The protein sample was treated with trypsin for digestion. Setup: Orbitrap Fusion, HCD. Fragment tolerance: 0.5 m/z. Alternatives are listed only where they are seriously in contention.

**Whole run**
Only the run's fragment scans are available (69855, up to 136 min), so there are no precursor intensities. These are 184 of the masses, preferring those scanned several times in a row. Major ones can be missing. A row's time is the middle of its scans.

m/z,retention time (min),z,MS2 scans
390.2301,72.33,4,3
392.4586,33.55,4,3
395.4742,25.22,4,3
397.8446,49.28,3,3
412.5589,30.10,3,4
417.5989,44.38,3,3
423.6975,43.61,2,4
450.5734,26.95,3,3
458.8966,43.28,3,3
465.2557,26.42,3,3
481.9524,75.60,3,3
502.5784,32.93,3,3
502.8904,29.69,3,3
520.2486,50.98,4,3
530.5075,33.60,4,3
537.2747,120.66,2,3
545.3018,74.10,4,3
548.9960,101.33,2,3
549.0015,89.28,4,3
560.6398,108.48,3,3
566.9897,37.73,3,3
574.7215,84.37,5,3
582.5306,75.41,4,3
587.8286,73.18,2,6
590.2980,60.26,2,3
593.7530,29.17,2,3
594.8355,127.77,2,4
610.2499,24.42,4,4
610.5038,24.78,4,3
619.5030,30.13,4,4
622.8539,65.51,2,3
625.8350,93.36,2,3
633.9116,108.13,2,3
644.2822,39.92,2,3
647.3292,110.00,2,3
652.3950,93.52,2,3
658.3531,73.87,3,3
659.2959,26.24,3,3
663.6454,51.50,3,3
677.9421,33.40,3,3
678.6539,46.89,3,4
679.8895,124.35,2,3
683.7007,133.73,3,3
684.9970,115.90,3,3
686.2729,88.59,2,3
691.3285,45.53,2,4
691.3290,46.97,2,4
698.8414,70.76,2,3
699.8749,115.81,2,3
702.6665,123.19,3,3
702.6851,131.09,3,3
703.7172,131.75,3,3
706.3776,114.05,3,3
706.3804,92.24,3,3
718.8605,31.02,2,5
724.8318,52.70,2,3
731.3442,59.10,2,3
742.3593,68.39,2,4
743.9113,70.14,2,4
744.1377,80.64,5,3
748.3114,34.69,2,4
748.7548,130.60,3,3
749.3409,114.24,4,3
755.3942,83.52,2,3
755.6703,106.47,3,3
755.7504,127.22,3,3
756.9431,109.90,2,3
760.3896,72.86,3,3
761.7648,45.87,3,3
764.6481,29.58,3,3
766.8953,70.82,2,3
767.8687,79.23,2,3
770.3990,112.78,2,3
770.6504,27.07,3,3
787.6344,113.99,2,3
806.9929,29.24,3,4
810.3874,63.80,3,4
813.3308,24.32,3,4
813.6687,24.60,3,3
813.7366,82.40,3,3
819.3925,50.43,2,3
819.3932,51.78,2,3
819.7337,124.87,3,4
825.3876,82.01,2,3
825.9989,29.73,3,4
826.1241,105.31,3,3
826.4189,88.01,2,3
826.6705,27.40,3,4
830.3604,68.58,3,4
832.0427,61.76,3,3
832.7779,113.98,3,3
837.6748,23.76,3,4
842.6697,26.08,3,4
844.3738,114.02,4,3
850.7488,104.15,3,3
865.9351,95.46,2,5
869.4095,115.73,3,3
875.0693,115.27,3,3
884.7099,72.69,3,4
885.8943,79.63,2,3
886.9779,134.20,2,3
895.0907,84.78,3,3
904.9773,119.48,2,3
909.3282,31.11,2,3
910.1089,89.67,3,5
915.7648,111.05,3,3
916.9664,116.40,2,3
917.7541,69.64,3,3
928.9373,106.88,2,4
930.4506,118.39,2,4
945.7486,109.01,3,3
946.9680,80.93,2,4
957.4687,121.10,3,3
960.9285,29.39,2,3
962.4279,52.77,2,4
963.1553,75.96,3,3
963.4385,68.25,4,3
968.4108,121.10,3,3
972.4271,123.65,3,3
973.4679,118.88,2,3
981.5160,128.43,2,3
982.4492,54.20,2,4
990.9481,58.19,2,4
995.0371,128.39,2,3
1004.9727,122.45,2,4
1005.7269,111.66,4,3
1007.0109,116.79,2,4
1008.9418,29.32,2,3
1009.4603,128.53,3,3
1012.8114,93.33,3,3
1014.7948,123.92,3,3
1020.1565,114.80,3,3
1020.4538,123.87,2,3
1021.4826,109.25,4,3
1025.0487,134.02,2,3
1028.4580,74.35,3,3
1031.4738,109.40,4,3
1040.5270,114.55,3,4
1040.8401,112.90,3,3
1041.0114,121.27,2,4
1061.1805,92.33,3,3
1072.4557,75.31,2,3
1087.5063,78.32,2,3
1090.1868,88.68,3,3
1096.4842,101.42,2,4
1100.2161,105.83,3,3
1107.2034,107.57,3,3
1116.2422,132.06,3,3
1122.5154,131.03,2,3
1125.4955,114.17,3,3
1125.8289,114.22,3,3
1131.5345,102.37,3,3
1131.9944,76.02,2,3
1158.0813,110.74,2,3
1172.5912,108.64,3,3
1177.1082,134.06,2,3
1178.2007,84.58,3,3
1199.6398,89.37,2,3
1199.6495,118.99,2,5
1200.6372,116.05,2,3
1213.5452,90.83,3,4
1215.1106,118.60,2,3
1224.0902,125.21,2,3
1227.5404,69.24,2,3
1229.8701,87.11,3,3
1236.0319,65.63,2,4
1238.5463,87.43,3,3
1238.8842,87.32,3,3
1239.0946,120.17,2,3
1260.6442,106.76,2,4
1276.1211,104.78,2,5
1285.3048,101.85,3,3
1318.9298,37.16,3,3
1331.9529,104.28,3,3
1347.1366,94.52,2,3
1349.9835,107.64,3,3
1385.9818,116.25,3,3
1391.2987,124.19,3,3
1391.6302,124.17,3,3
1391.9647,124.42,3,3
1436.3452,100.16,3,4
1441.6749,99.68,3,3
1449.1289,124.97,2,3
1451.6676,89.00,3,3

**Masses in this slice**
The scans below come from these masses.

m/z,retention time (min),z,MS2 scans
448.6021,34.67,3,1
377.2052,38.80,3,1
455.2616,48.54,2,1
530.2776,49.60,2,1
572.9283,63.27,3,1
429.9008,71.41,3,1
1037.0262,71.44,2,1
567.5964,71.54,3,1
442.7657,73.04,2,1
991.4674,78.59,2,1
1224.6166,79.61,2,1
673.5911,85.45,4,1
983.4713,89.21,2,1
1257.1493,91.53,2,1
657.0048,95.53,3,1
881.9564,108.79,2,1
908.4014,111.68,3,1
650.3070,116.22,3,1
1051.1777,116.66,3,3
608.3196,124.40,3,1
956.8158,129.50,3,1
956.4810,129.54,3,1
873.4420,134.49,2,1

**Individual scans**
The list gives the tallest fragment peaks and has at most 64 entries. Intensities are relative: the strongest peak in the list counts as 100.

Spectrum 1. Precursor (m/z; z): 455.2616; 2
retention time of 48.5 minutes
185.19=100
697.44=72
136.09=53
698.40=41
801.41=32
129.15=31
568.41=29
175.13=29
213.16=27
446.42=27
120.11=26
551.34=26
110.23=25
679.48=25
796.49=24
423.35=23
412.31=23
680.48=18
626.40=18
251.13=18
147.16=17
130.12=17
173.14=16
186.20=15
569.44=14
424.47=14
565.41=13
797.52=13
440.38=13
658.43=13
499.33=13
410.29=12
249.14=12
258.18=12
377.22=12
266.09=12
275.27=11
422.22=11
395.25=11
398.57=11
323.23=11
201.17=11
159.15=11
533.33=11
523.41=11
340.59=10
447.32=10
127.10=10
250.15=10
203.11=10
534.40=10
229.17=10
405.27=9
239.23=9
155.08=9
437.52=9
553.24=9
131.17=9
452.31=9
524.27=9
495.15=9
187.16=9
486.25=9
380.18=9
Likeliest peptide: LVEGVHQK (confidence 0.99)
Labelled peaks:
m/z 147.16: y1
m/z 275.27: y2
m/z 412.31: y3
m/z 568.41: y5
m/z 697.44: y6
m/z 796.49: y7
m/z 213.16: b2
m/z 129.15: y1-18
m/z 258.18: y2-17
m/z 395.25: y3-17
m/z 551.34: y5-17
m/z 185.19: a2
m/z 446.42: precursor-18(2+)
m/z 110.23: imm. H
m/z 569.44: y5 13C
m/z 698.40: y6 13C
m/z 797.52: y7 13C

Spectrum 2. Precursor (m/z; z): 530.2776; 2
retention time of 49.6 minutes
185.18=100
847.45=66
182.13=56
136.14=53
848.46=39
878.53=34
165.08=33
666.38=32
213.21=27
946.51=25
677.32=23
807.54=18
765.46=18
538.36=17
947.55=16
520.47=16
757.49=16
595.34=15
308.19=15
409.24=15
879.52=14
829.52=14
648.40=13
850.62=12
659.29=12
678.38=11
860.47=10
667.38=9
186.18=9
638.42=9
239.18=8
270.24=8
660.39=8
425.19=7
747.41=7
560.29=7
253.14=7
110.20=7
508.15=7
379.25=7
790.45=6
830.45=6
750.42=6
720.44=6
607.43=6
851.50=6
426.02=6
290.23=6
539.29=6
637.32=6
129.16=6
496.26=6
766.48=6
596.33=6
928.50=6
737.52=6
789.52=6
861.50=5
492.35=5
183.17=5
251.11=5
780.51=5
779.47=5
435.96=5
Likeliest peptide: IVGIHTEGAY (confidence 0.99)
Labelled peaks:
m/z 182.13: y1
m/z 253.14: y2
m/z 677.32: y6
m/z 790.45: y7
m/z 847.45: y8
m/z 946.51: y9
m/z 213.21: b2
m/z 270.24: b3
m/z 520.47: b5
m/z 750.42: b7
m/z 807.54: b8
m/z 878.53: b9
m/z 165.08: y1-17
m/z 659.29: y6-18
m/z 829.52: y8-18
m/z 928.50: y9-18
m/z 789.52: b8-18
m/z 860.47: b9-18
m/z 185.18: a2
m/z 492.35: a5
m/z 779.47: a8
m/z 110.20: imm. H
m/z 136.14: imm. Y
m/z 678.38: y6 13C
m/z 830.45: y8-18 13C
m/z 848.46: y8 13C
m/z 861.50: b9-18 13C
m/z 879.52: b9 13C
m/z 947.55: y9 13C

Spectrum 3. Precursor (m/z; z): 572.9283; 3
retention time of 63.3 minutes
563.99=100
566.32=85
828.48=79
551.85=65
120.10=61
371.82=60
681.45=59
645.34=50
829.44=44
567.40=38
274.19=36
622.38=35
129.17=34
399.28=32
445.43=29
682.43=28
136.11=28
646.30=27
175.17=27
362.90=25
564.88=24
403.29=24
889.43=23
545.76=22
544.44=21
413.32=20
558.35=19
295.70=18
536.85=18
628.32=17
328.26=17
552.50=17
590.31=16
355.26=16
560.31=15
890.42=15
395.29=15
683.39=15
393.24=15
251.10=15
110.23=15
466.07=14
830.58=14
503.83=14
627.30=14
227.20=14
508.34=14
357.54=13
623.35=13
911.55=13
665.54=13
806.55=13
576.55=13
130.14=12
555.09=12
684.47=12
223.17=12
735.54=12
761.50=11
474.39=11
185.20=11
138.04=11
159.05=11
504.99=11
Likeliest peptide: SGLHYSPM[Oxidation]FDYEVR (confidence 0.99)
Labelled peaks:
m/z 175.17: y1
m/z 274.19: y2
m/z 403.29: y3
m/z 566.32: y4
m/z 681.45: y5
m/z 828.48: y6
m/z 536.85: y8(2+)
m/z 395.29: b4
m/z 558.35: b5
m/z 645.34: b6
m/z 371.82: b7(2+)
m/z 889.43: b8
m/z 445.43: b8(2+)
m/z 576.55: b10(2+)
m/z 627.30: b6-18
m/z 362.90: b7-18(2+)
m/z 110.23: imm. H
m/z 120.10: imm. F
m/z 136.11: imm. Y
m/z 567.40: y4 13C
m/z 646.30: b6 13C
m/z 682.43: y5 13C
m/z 829.44: y6 13C
m/z 890.42: b8 13C

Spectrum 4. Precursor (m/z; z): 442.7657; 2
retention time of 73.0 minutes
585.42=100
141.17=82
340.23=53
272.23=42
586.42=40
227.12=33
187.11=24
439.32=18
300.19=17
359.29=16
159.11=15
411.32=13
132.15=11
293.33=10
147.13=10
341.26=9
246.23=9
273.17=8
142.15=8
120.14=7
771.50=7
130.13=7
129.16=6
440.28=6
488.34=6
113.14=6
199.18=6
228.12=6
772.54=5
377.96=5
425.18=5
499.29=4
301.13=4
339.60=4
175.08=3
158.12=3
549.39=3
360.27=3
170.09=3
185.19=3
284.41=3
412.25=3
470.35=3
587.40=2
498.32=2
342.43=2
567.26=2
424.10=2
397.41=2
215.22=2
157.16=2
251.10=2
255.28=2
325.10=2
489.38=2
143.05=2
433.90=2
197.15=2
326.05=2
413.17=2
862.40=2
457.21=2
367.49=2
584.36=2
Likeliest peptide: LWPELVK (confidence 0.99)
Labelled peaks:
m/z 147.13: y1
m/z 246.23: y2
m/z 359.29: y3
m/z 488.34: y4
m/z 585.42: y5
m/z 293.33: y5(2+)
m/z 771.50: y6
m/z 300.19: b2
m/z 129.16: y1-18
m/z 130.13: y1-17
m/z 470.35: y4-18
m/z 272.23: a2
m/z 498.32: a4
m/z 159.11: imm. W
m/z 360.27: y3 13C
m/z 489.38: y4 13C
m/z 586.42: y5 13C

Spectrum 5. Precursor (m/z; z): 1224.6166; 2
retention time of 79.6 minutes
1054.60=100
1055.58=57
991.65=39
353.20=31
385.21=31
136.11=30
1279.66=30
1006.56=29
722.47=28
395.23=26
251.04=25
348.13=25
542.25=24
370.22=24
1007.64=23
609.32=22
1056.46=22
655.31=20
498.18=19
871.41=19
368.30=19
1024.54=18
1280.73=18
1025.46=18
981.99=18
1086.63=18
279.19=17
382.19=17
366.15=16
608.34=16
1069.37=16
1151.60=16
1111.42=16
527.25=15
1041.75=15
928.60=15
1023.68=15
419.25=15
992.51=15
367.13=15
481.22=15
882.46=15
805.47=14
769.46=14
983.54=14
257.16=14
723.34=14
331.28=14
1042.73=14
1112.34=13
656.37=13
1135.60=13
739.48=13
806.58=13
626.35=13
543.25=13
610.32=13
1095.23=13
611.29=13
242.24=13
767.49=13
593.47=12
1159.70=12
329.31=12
Likeliest peptide: QLQQQLSNTQPQPSTNIFGRY (confidence 0.99)
Labelled peaks:
m/z 395.23: y3
m/z 542.25: y4
m/z 655.31: y5
m/z 769.46: y6
m/z 1054.60: y9
m/z 1279.66: y11
m/z 242.24: b2
m/z 370.22: b3
m/z 498.18: b4
m/z 626.35: b5
m/z 739.48: b6
m/z 353.20: b3-17
m/z 481.22: b4-17
m/z 608.34: b5-18
m/z 609.32: b5-17
m/z 722.47: b6-17
m/z 1024.54: b9-17
m/z 1151.60: b10-18
m/z 136.11: imm. Y
m/z 723.34: b6-17 13C
m/z 1055.58: y9 13C
m/z 1280.73: y11 13C

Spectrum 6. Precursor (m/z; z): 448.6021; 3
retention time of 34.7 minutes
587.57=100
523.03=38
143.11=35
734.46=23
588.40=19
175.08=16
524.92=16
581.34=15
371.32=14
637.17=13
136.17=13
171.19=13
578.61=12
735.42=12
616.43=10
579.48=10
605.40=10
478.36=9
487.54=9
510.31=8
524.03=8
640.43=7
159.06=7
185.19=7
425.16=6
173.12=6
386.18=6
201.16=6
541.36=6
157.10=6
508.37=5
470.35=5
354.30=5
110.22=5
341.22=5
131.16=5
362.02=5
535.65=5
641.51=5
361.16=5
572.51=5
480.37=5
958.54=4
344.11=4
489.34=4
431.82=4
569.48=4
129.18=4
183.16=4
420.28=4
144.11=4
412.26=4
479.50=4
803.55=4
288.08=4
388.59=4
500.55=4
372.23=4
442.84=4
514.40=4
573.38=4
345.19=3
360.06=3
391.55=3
Likeliest peptide: AVEAIRVPHPVR (confidence 0.99)
Labelled peaks:
m/z 175.08: y1
m/z 371.32: y3
m/z 508.37: y4
m/z 605.40: y5
m/z 523.03: y9(2+)
m/z 587.57: y10(2+)
m/z 637.17: y11(2+)
m/z 171.19: b2
m/z 640.43: b6
m/z 578.61: y10-18(2+)
m/z 143.11: a2
m/z 478.36: b9-18(2+) or y8-18(2+)
m/z 487.54: y8(2+) or b9(2+)
m/z 110.22: imm. H
m/z 372.23: y3 13C

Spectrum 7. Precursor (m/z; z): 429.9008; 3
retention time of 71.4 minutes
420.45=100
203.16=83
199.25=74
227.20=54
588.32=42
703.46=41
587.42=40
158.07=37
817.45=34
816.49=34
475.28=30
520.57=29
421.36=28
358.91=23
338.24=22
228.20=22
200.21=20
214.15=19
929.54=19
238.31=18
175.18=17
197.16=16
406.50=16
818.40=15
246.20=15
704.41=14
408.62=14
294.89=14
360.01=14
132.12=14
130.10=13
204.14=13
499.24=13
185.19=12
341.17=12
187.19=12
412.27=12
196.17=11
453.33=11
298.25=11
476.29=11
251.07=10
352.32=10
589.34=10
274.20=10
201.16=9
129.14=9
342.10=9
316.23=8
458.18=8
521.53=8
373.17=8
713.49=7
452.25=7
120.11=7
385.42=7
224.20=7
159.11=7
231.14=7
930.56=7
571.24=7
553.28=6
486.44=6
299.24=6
Likeliest peptide: MVQLLDIHYR (confidence 0.99)
Labelled peaks:
m/z 175.18: y1
m/z 338.24: y2
m/z 475.28: y3
m/z 238.31: y3(2+)
m/z 588.32: y4
m/z 294.89: y4(2+)
m/z 703.46: y5
m/z 352.32: y5(2+)
m/z 816.49: y6
m/z 408.62: y6(2+)
m/z 929.54: y7
m/z 231.14: b2
m/z 458.18: y3-17
m/z 571.24: y4-17
m/z 341.17: b3-18
m/z 203.16: a2
m/z 476.29: y3 13C
m/z 589.34: y4 13C
m/z 704.41: y5 13C
m/z 930.56: y7 13C

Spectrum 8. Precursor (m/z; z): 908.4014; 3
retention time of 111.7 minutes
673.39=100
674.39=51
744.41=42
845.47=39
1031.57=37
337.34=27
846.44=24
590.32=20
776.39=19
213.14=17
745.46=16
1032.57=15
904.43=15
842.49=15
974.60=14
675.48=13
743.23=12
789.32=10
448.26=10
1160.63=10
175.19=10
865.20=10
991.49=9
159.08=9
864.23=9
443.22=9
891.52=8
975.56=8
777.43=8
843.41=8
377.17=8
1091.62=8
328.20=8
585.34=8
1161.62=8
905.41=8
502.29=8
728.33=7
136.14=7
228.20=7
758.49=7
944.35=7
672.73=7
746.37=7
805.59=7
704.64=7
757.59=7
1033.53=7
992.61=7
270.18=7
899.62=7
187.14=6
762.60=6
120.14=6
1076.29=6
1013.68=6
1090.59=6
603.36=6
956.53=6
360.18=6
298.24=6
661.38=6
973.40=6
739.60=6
Likeliest peptide: DDPDFWQSVTGSVEEGETAPQAAMR (confidence 0.99)
Labelled peaks:
m/z 175.19: y1
m/z 377.17: y3
m/z 448.26: y4
m/z 673.39: y6
m/z 337.34: y6(2+)
m/z 744.41: y7
m/z 845.47: y8
m/z 1031.57: y10
m/z 1160.63: y11
m/z 328.20: b3
m/z 443.22: b4
m/z 590.32: b5
m/z 776.39: b6
m/z 904.43: b7
m/z 991.49: b8
m/z 1090.59: b9
m/z 360.18: y3-17
m/z 956.53: y9-18
m/z 213.14: b2-18
m/z 973.40: b8-18
m/z 974.60: y9 or y19(2+)
m/z 120.14: imm. F
m/z 159.08: imm. W
m/z 674.39: y6 13C
m/z 745.46: y7 13C
m/z 777.43: b6 13C
m/z 846.44: y8 13C
m/z 905.41: b7 13C
m/z 992.61: b8 13C
m/z 1032.57: y10 13C
m/z 1161.62: y11 13C

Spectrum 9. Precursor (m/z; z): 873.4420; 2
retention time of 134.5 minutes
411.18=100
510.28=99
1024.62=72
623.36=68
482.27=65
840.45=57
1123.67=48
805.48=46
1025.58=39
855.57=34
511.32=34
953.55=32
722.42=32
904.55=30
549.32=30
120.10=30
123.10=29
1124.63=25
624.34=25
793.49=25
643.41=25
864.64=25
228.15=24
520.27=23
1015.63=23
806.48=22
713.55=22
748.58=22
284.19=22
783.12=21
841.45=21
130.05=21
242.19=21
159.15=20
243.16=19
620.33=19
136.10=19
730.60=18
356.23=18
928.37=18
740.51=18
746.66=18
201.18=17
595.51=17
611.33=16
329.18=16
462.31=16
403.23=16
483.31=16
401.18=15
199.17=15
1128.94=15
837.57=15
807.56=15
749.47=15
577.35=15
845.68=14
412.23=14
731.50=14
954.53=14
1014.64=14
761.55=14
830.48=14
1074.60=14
Likeliest peptide: [Gln->pyro-Glu]-QPSDVLVALGYASWEK (confidence 0.99)
Labelled peaks:
m/z 462.31: y3
m/z 549.32: y4
m/z 620.33: y5
m/z 840.45: y7
m/z 953.55: y8
m/z 1024.62: y9
m/z 1123.67: y10
m/z 411.18: b4
m/z 510.28: b5
m/z 623.36: b6
m/z 722.42: b7
m/z 793.49: b8
m/z 482.27: a5
m/z 864.64: precursor-18(2+)
m/z 136.10: imm. Y
m/z 159.15: imm. W
m/z 412.23: b4 13C
m/z 511.32: b5 13C
m/z 624.34: b6 13C
m/z 841.45: y7 13C
m/z 954.53: y8 13C
m/z 1025.58: y9 13C
m/z 1124.63: y10 13C

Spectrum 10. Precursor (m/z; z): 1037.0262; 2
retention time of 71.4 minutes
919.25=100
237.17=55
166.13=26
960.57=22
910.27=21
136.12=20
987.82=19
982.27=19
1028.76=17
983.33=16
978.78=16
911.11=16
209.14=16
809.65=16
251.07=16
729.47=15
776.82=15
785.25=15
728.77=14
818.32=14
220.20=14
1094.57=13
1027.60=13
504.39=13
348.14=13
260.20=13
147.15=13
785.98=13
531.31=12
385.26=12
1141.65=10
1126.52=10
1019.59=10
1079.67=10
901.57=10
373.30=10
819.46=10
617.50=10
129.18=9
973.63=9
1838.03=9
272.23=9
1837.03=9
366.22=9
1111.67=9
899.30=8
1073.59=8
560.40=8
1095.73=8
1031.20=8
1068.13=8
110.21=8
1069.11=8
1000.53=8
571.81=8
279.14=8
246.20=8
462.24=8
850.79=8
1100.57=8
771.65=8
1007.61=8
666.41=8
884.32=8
Likeliest peptide: VHPSYNSNTLNNDIMLIK (confidence 0.99)
Labelled peaks:
m/z 147.15: y1
m/z 260.20: y2
m/z 373.30: y3
m/z 504.39: y4
m/z 617.50: y5
m/z 960.57: y8
m/z 1073.59: y9
m/z 1837.03: y16
m/z 919.25: y16(2+)
m/z 987.82: y17(2+)
m/z 237.17: b2
m/z 785.25: b7
m/z 899.30: b8
m/z 1000.53: b9
m/z 850.79: b15(2+)
m/z 129.18: y1-18
m/z 209.14: a2
m/z 110.21: imm. H
m/z 136.12: imm. Y
m/z 1838.03: y16 13C

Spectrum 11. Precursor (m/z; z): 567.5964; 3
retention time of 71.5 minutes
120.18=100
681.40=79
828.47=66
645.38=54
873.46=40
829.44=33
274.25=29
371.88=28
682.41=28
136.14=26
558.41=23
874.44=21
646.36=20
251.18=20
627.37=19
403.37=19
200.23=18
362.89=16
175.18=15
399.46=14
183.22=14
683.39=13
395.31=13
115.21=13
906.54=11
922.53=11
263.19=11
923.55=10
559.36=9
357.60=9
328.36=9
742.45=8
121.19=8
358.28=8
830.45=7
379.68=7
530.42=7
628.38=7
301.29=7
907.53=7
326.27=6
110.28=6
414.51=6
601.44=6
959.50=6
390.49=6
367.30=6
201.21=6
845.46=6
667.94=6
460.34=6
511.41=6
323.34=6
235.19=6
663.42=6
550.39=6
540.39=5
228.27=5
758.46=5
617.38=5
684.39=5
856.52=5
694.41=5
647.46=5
Against scan 3, the neutral mass is about 16.00 Da lighter. Shared peaks include scan 3's b5, b6, b7(2+), y1, y2, y3, y5 and y6. Moved by the same mass: that scan's b8 to 873.46.
Likeliest peptide: SGLHYSPMFDYEVR (confidence 0.99)
Labelled peaks:
m/z 175.18: y1
m/z 274.25: y2
m/z 403.37: y3
m/z 681.40: y5
m/z 828.47: y6
m/z 959.50: y7
m/z 395.31: b4
m/z 558.41: b5
m/z 645.38: b6
m/z 323.34: b6(2+)
m/z 742.45: b7
m/z 371.88: b7(2+)
m/z 873.46: b8
m/z 663.42: y5-18
m/z 540.39: b5-18
m/z 627.37: b6-18
m/z 362.89: b7-18(2+)
m/z 367.30: a4
m/z 617.38: a6
m/z 110.28: imm. H
m/z 120.18: imm. F
m/z 136.14: imm. Y
m/z 559.36: b5 13C
m/z 628.38: b6-18 13C
m/z 646.36: b6 13C
m/z 682.41: y5 13C
m/z 829.44: y6 13C
m/z 874.44: b8 13C

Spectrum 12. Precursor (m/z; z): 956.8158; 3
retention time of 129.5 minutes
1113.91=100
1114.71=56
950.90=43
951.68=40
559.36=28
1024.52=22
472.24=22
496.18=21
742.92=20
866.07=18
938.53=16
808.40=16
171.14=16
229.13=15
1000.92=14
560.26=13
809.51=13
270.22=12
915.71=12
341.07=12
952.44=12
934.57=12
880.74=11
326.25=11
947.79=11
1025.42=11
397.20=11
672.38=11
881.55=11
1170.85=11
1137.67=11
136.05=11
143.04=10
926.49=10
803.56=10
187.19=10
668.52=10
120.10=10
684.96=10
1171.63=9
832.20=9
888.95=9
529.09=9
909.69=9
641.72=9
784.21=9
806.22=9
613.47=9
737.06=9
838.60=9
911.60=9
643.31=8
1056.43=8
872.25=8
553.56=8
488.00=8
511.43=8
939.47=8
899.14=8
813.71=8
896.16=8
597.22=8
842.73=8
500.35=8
Likeliest peptide: GLVEENPEVAVDCVIYLSQHISPAER picked at isotope +1 (confidence 0.90)
Labelled peaks:
m/z 472.24: y4
m/z 559.36: y5
m/z 672.38: y6
m/z 1024.52: y9
m/z 1137.67: y10
m/z 808.40: y14(2+)
m/z 915.71: y16(2+)
m/z 1113.91: y20(2+)
m/z 1170.85: y21(2+)
m/z 171.14: b2
m/z 270.22: b3
m/z 500.35: a5
m/z 866.07: y15(2+) or b16(2+)
m/z 136.05: imm. Y
m/z 560.26: y5 13C
m/z 1025.42: y9 13C

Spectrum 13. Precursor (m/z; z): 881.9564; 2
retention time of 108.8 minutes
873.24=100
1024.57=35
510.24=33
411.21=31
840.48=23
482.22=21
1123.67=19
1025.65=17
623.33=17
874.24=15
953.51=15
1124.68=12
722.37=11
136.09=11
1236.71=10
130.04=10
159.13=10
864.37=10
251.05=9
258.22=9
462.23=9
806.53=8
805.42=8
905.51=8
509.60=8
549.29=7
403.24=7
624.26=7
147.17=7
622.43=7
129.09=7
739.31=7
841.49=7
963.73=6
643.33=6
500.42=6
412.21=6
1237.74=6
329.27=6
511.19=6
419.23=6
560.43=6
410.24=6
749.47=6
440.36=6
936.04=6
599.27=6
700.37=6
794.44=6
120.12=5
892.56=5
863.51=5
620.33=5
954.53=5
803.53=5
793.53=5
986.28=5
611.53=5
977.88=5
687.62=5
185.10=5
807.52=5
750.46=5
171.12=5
Compared with scan 9, this peptide measures about 17.03 Da heavier. The peaks in common include that scan's y3, y4, y5, y7, y8, y9 and y10. Moved by the same mass: that scan's b7 to 739.31.
Likeliest peptide: QPSDVLVALGYASWEK (confidence 0.99)
Labelled peaks:
m/z 147.17: y1
m/z 462.23: y3
m/z 549.29: y4
m/z 620.33: y5
m/z 840.48: y7
m/z 953.51: y8
m/z 1024.57: y9
m/z 1123.67: y10
m/z 1236.71: y11
m/z 739.31: b7
m/z 129.09: y1-18
m/z 130.04: y1-17
m/z 258.22: y2-18
m/z 410.24: b4-18
m/z 411.21: b4-17
m/z 510.24: b5-17
m/z 622.43: b6-18
m/z 623.33: b6-17
m/z 722.37: b7-17
m/z 793.53: b8-17
m/z 905.51: b9-18
m/z 873.24: precursor-18(2+)
m/z 136.09: imm. Y
m/z 159.13: imm. W
m/z 412.21: b4-17 13C
m/z 511.19: b5-17 13C
m/z 624.26: b6-17 13C
m/z 841.49: y7 13C
m/z 954.53: y8 13C
m/z 1025.65: y9 13C
m/z 1124.68: y10 13C
m/z 1237.74: y11 13C

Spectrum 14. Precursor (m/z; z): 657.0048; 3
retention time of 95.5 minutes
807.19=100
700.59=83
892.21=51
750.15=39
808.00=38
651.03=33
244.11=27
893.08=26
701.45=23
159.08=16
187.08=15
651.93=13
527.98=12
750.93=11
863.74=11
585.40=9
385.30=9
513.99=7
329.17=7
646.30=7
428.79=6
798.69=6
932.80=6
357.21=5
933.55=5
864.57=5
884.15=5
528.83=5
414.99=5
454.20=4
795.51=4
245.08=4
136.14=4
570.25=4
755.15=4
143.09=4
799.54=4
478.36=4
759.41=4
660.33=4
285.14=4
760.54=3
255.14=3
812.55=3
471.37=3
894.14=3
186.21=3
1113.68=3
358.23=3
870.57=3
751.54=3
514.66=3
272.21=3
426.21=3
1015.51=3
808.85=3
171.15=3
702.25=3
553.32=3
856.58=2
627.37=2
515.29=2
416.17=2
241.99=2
Likeliest peptide: DAGLNVVMDRCPAIEIPR (confidence 0.90)
Labelled peaks:
m/z 272.21: y2
m/z 385.30: y3
m/z 627.37: y5
m/z 795.51: y7
m/z 527.98: y9(2+)
m/z 585.40: y10(2+)
m/z 700.59: y12(2+)
m/z 750.15: y13(2+)
m/z 807.19: y14(2+)
m/z 863.74: y15(2+)
m/z 892.21: y16(2+)
m/z 187.08: b2
m/z 244.11: b3
m/z 357.21: b4
m/z 471.37: b5
m/z 570.25: b6
m/z 255.14: y2-17
m/z 454.20: b5-17
m/z 553.32: b6-17
m/z 159.08: a2
m/z 329.17: a4

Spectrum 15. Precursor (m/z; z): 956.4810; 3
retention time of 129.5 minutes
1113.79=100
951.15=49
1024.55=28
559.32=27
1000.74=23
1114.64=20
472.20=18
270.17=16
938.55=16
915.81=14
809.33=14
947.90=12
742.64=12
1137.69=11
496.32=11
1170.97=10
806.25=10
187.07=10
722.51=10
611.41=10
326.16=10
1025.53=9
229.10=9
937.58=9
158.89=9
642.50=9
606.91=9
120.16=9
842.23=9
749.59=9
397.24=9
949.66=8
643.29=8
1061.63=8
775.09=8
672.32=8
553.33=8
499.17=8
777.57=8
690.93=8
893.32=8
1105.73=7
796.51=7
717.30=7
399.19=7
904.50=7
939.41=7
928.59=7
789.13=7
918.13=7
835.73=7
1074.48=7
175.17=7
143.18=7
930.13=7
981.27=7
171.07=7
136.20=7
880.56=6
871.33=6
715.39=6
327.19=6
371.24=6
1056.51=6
Likeliest peptide: GLVEENPEVAVDCVIYLSQHISPAER (confidence 0.90)
Labelled peaks:
m/z 175.17: y1
m/z 472.20: y4
m/z 559.32: y5
m/z 672.32: y6
m/z 809.33: y7
m/z 937.58: y8
m/z 1024.55: y9
m/z 915.81: y16(2+)
m/z 951.15: y17(2+)
m/z 1000.74: y18(2+)
m/z 1113.79: y20(2+)
m/z 1170.97: y21(2+)
m/z 171.07: b2
m/z 270.17: b3
m/z 399.19: b4
m/z 642.50: b6
m/z 143.18: a2
m/z 371.24: a4
m/z 1137.69: y10 or b11
m/z 136.20: imm. Y
m/z 1025.53: y9 13C

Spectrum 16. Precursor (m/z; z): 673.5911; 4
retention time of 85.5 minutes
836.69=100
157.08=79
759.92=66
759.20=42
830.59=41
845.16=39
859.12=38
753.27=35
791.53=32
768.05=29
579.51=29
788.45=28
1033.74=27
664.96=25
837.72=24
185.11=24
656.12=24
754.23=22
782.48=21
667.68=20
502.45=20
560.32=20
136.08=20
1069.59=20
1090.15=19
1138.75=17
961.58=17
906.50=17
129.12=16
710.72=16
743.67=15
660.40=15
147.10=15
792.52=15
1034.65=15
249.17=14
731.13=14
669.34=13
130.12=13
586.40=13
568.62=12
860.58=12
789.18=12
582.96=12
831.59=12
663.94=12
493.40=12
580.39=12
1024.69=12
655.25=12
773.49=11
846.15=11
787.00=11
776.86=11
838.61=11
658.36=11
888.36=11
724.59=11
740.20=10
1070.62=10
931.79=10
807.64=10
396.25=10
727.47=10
Likeliest peptide: ITTGERTFPSN[Deamidated]PESFITRHDLSGK (confidence 0.65) or other (confidence 0.35)
Labelled peaks:
m/z 147.10: y1
m/z 656.12: y6
m/z 743.67: y13(2+)
m/z 845.16: y15(2+)
m/z 658.36: b6
m/z 759.20: b7
m/z 906.50: b8
m/z 759.92: b14(2+)
m/z 888.36: b8-18

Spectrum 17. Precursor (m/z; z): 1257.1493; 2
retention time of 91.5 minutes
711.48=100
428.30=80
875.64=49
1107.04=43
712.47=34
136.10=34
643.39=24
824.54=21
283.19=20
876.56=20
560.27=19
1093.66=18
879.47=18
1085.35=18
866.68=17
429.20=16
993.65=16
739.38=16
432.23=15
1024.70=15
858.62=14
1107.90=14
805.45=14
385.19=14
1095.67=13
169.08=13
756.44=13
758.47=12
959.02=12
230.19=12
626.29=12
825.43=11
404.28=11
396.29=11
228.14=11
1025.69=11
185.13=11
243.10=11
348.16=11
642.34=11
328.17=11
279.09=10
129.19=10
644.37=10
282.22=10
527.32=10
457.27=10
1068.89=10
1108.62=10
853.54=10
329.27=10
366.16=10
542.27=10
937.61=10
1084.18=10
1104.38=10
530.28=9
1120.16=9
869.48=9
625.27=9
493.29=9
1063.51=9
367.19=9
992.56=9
Likeliest peptide: VIQNSTECTDAQQASLLPSVPALK (confidence 0.90)
Labelled peaks:
m/z 428.30: y4
m/z 527.32: y5
m/z 711.48: y7
m/z 824.54: y8
m/z 937.61: y9
m/z 1024.70: y10
m/z 1095.67: y11
m/z 542.27: b5
m/z 643.39: b6
m/z 129.19: y1-18
m/z 625.27: b6-18
m/z 626.29: b6-17
m/z 185.13: a2
m/z 1063.51: a10
m/z 429.20: y4 13C
m/z 644.37: b6 13C
m/z 712.47: y7 13C
m/z 825.43: y8 13C
m/z 1025.69: y10 13C

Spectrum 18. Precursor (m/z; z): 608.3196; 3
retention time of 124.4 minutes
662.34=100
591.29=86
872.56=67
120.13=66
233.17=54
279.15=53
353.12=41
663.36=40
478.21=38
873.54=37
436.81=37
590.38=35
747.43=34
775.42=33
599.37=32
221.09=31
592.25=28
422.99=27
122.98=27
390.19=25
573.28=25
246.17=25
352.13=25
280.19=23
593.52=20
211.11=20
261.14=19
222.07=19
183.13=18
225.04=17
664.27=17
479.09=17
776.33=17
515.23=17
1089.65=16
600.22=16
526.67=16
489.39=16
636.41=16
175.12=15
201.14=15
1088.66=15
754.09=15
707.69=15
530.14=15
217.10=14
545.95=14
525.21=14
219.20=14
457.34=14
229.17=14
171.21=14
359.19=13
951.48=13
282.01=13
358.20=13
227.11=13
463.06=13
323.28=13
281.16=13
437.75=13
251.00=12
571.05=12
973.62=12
Likeliest peptide: FIEVFVDTPLAICEAR (confidence 0.90)
Labelled peaks:
m/z 175.12: y1
m/z 246.17: y2
m/z 478.21: y4
m/z 591.29: y5
m/z 662.34: y6
m/z 775.42: y7
m/z 872.56: y8
m/z 436.81: y8(2+)
m/z 973.62: y9
m/z 1088.66: y10
m/z 261.14: b2
m/z 390.19: b3
m/z 489.39: b4
m/z 636.41: b5
m/z 951.48: b8
m/z 229.17: y2-17
m/z 358.20: y3-17
m/z 573.28: y5-18
m/z 233.17: a2
m/z 120.13: imm. F
m/z 592.25: y5 13C
m/z 663.36: y6 13C
m/z 776.33: y7 13C
m/z 873.54: y8 13C

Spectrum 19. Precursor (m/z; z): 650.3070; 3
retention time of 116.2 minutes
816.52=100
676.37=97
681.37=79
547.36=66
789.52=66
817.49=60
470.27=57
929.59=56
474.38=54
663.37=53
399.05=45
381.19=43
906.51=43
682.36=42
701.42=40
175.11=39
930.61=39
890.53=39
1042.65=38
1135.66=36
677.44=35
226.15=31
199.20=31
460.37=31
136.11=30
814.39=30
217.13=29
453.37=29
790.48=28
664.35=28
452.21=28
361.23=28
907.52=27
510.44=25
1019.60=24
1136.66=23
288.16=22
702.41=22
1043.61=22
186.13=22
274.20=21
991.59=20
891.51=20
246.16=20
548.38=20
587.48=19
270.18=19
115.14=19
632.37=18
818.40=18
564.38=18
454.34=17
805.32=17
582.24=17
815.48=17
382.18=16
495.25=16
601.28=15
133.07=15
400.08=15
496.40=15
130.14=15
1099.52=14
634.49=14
Likeliest peptide: [Gln->pyro-Glu]-QASEAMNVGSTTLESWVR (confidence 0.99)
Labelled peaks:
m/z 175.11: y1
m/z 274.20: y2
m/z 460.37: y3
m/z 547.36: y4
m/z 676.37: y5
m/z 789.52: y6
m/z 890.53: y7
m/z 991.59: y8
m/z 1135.66: y10
m/z 270.18: b3
m/z 470.27: b5
m/z 601.28: b6
m/z 814.39: b8
m/z 381.19: b4-18
m/z 452.21: b5-18
m/z 548.38: y4 13C
m/z 677.44: y5 13C
m/z 790.48: y6 13C
m/z 815.48: b8 13C
m/z 891.51: y7 13C
m/z 1136.66: y10 13C

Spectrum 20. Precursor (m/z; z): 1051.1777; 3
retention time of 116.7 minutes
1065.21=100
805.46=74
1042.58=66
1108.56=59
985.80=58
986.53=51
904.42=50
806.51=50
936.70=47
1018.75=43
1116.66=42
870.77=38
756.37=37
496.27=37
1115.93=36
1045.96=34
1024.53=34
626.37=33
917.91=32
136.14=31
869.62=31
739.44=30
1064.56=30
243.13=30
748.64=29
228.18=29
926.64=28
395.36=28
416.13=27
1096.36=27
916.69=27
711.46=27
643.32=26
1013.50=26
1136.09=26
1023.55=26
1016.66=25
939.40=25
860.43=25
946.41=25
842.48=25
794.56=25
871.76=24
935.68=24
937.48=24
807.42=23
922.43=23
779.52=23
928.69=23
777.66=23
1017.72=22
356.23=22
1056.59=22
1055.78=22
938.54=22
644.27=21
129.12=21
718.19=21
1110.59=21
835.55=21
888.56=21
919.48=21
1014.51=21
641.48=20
Likeliest peptide: no confident match

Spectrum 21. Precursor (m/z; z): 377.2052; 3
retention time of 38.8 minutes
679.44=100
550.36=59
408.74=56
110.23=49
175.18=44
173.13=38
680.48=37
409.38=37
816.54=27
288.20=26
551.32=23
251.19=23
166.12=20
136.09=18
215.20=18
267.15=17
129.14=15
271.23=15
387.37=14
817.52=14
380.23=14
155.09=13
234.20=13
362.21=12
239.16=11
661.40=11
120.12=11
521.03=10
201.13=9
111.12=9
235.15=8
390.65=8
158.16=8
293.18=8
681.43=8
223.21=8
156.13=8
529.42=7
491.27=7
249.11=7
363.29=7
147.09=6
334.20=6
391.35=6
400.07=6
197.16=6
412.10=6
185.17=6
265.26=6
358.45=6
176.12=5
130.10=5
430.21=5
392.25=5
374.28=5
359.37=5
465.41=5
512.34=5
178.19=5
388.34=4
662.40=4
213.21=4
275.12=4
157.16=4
Likeliest peptide: AEIHEYVLR (confidence 0.99)
Labelled peaks:
m/z 175.18: y1
m/z 288.20: y2
m/z 387.37: y3
m/z 550.36: y4
m/z 679.44: y5
m/z 816.54: y6
m/z 408.74: y6(2+)
m/z 465.41: y7(2+)
m/z 201.13: b2
m/z 158.16: y1-17
m/z 271.23: y2-17
m/z 661.40: y5-18
m/z 521.03: y8-18(2+)
m/z 173.13: a2
m/z 110.23: imm. H
m/z 136.09: imm. Y
m/z 388.34: y3 13C
m/z 551.32: y4 13C
m/z 680.48: y5 13C
m/z 817.52: y6 13C

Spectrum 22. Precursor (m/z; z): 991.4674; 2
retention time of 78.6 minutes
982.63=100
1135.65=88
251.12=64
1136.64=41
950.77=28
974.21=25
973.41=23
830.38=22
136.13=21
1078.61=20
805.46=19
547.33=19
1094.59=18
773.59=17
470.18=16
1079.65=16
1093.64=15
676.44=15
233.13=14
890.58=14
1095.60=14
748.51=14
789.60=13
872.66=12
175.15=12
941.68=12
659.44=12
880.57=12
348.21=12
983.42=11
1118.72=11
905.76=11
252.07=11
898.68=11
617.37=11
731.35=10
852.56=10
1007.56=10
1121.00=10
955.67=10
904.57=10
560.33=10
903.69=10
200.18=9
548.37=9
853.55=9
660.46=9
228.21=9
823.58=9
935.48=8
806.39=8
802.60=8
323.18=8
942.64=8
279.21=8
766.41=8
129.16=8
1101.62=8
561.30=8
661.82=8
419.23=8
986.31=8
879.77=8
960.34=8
Relative to scan 19, the neutral mass is about 33.02 Da heavier. Shared peaks include scan 19's y1, y4, y5, y6, y7 and y10.
Likeliest peptide: QASEAM[Oxidation]NVGSTTLESWVR (confidence 0.99)
Labelled peaks:
m/z 175.15: y1
m/z 547.33: y4
m/z 676.44: y5
m/z 789.60: y6
m/z 890.58: y7
m/z 1078.61: y9
m/z 1135.65: y10
m/z 200.18: b2
m/z 904.57: b9
m/z 470.18: b5-17
m/z 617.37: b6-17
m/z 731.35: b7-17
m/z 830.38: b8-17
m/z 973.41: b10-18
m/z 748.51: b7 or y13(2+)
m/z 982.63: precursor-18(2+)
m/z 548.37: y4 13C
m/z 1079.65: y9 13C
m/z 1136.64: y10 13C

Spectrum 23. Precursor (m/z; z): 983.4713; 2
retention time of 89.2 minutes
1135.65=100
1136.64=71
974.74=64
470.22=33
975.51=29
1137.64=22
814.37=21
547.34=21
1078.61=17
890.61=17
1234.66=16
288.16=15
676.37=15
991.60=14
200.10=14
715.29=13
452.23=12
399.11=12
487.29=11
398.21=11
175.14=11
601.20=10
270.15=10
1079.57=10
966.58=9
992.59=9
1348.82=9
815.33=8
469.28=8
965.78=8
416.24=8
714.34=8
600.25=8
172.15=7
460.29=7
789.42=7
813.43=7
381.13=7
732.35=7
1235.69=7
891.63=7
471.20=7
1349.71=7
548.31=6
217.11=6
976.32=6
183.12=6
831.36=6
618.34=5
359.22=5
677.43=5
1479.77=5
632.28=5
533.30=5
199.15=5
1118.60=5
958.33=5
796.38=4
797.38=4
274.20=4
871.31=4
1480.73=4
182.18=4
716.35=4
Compared with scan 22, the neutral mass is about 15.99 Da lighter. Recurring here: scan 22's b2, y1, y4, y5, y6, y7, y9 and y10.
Likeliest peptide: QASEAMNVGSTTLESWVR (confidence 0.99)
Labelled peaks:
m/z 175.14: y1
m/z 274.20: y2
m/z 460.29: y3
m/z 547.34: y4
m/z 676.37: y5
m/z 789.42: y6
m/z 890.61: y7
m/z 991.60: y8
m/z 1078.61: y9
m/z 1135.65: y10
m/z 1234.66: y11
m/z 1348.82: y12
m/z 1479.77: y13
m/z 200.10: b2
m/z 416.24: b4
m/z 487.29: b5
m/z 618.34: b6
m/z 732.35: b7
m/z 831.36: b8
m/z 1118.60: y10-17
m/z 182.18: b2-18
m/z 183.12: b2-17
m/z 270.15: b3-17
m/z 398.21: b4-18
m/z 399.11: b4-17
m/z 469.28: b5-18
m/z 470.22: b5-17
m/z 600.25: b6-18
m/z 601.20: b6-17
m/z 714.34: b7-18
m/z 715.29: b7-17
m/z 813.43: b8-18
m/z 814.37: b8-17
m/z 172.15: a2
m/z 974.74: precursor-18(2+)
m/z 471.20: b5-17 13C
m/z 548.31: y4 13C
m/z 677.43: y5 13C
m/z 716.35: b7-17 13C
m/z 815.33: b8-17 13C
m/z 891.63: y7 13C
m/z 992.59: y8 13C
m/z 1079.57: y9 13C
m/z 1136.64: y10 13C
m/z 1235.69: y11 13C
m/z 1349.71: y12 13C
m/z 1480.73: y13 13C

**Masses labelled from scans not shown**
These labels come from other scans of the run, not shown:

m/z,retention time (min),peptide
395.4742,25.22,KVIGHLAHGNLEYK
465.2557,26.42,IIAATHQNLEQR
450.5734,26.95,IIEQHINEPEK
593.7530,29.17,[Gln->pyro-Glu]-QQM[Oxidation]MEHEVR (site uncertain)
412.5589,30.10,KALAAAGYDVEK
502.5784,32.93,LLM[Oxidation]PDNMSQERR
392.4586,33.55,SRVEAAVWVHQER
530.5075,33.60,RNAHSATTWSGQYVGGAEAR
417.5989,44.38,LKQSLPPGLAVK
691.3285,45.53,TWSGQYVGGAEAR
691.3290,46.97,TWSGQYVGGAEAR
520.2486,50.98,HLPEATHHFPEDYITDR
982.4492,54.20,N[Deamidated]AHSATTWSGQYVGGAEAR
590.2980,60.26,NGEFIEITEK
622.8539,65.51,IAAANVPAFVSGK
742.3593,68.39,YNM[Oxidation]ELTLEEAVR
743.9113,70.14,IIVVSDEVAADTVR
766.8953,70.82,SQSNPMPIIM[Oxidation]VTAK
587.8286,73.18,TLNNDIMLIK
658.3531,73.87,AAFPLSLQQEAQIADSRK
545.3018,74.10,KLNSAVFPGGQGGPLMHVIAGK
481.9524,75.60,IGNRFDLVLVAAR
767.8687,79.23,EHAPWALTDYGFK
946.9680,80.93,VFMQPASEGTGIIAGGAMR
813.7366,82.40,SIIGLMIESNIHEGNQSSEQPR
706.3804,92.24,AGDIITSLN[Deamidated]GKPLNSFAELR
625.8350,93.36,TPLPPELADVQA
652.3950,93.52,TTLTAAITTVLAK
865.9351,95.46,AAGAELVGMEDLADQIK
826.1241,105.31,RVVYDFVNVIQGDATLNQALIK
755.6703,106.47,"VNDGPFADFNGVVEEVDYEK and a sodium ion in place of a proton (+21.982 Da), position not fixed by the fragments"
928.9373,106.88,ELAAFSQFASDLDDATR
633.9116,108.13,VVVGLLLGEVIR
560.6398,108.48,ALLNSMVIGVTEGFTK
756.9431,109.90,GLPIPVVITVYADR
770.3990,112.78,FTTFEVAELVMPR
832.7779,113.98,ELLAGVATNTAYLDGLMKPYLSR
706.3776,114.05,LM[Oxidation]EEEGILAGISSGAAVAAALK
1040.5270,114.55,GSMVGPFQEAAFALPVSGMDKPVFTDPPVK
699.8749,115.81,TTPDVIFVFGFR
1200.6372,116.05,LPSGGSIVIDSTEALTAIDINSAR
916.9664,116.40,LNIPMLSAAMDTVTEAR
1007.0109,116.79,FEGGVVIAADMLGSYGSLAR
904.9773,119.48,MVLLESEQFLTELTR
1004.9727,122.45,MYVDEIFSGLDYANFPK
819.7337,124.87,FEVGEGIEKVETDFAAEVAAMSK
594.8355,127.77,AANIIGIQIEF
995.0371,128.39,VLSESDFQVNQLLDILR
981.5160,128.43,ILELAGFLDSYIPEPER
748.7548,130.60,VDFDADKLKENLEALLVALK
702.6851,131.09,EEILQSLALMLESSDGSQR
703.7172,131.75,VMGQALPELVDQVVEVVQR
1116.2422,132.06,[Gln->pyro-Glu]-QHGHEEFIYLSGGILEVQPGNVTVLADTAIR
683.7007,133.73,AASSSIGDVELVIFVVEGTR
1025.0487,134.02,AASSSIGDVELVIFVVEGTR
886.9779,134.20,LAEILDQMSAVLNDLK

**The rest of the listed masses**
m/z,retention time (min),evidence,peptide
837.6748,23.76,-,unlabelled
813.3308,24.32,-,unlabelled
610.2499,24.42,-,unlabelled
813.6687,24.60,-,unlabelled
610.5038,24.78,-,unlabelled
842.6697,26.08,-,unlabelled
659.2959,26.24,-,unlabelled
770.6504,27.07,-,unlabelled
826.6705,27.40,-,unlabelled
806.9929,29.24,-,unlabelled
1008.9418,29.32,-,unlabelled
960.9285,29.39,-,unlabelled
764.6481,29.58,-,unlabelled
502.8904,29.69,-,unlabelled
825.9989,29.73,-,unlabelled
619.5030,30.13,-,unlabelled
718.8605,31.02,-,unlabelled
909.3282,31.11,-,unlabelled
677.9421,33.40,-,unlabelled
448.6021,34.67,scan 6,AVEAIRVPHPVR
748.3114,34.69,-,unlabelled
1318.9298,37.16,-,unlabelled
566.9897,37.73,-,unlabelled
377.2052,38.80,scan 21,AEIHEYVLR
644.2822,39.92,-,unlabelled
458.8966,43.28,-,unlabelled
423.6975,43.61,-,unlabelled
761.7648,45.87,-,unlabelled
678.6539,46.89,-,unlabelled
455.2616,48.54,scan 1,LVEGVHQK
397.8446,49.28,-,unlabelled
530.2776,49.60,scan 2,IVGIHTEGAY
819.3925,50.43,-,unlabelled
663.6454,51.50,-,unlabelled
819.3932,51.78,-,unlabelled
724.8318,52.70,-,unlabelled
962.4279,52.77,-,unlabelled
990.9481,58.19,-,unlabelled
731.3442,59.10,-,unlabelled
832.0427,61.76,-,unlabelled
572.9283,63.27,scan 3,SGLHYSPM[Oxidation]FDYEVR
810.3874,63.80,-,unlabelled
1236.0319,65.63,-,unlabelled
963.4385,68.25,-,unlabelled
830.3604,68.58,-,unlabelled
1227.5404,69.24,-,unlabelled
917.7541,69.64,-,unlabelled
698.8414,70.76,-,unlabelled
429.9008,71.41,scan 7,MVQLLDIHYR
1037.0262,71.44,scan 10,VHPSYNSNTLNNDIMLIK
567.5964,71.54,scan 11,SGLHYSPMFDYEVR
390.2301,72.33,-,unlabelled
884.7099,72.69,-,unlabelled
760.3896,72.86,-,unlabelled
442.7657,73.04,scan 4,LWPELVK
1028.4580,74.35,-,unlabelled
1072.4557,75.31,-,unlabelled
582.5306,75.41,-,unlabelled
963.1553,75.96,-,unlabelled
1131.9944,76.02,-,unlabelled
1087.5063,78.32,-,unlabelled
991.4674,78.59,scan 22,QASEAM[Oxidation]NVGSTTLESWVR
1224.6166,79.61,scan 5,QLQQQLSNTQPQPSTNIFGRY
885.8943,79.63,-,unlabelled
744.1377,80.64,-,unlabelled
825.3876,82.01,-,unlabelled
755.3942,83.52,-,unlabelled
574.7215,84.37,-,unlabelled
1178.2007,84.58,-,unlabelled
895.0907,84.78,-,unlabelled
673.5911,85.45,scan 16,ITTGERTFPSN[Deamidated]PESFITRHDLSGK (uncertain)
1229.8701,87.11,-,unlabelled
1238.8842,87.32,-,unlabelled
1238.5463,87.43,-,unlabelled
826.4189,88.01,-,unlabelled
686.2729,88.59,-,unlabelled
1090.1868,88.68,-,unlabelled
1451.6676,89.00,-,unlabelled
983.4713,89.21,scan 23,QASEAMNVGSTTLESWVR
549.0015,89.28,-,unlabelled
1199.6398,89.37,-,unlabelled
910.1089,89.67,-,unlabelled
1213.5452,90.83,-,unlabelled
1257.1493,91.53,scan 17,VIQNSTECTDAQQASLLPSVPALK
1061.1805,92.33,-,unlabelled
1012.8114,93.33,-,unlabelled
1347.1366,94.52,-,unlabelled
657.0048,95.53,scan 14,DAGLNVVMDRCPAIEIPR
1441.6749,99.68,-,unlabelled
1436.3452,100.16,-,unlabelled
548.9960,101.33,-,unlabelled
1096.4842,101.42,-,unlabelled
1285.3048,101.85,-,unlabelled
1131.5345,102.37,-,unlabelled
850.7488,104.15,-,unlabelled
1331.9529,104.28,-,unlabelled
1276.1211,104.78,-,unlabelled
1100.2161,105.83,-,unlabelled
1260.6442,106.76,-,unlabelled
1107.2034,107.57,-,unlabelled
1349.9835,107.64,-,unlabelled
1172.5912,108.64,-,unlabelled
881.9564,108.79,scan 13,QPSDVLVALGYASWEK
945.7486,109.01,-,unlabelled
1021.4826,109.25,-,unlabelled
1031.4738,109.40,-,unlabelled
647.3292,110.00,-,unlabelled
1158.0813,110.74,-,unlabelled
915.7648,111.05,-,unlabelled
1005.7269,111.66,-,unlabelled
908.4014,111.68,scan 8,DDPDFWQSVTGSVEEGETAPQAAMR
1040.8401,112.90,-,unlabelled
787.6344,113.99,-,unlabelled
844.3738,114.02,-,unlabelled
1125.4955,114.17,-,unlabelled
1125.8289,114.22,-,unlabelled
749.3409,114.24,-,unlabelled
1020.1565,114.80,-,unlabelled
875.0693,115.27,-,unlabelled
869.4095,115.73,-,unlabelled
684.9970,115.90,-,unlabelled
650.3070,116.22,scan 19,[Gln->pyro-Glu]-QASEAMNVGSTTLESWVR
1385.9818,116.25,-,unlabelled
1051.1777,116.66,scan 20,unlabelled
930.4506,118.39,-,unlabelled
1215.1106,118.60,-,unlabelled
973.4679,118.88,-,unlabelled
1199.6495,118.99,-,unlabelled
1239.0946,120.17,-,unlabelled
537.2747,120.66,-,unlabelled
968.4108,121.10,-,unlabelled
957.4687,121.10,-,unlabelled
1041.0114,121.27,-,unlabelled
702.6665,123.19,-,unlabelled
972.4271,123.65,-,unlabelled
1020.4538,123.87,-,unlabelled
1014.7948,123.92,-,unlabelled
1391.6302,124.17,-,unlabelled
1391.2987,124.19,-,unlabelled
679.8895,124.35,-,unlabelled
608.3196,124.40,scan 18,FIEVFVDTPLAICEAR
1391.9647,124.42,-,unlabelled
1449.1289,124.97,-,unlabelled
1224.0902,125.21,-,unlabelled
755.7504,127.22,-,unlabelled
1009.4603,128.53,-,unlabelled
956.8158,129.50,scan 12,GLVEENPEVAVDCVIYLSQHISPAER picked at isotope +1
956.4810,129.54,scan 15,GLVEENPEVAVDCVIYLSQHISPAER
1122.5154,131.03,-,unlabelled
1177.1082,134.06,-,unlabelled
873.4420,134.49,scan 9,[Gln->pyro-Glu]-QPSDVLVALGYASWEK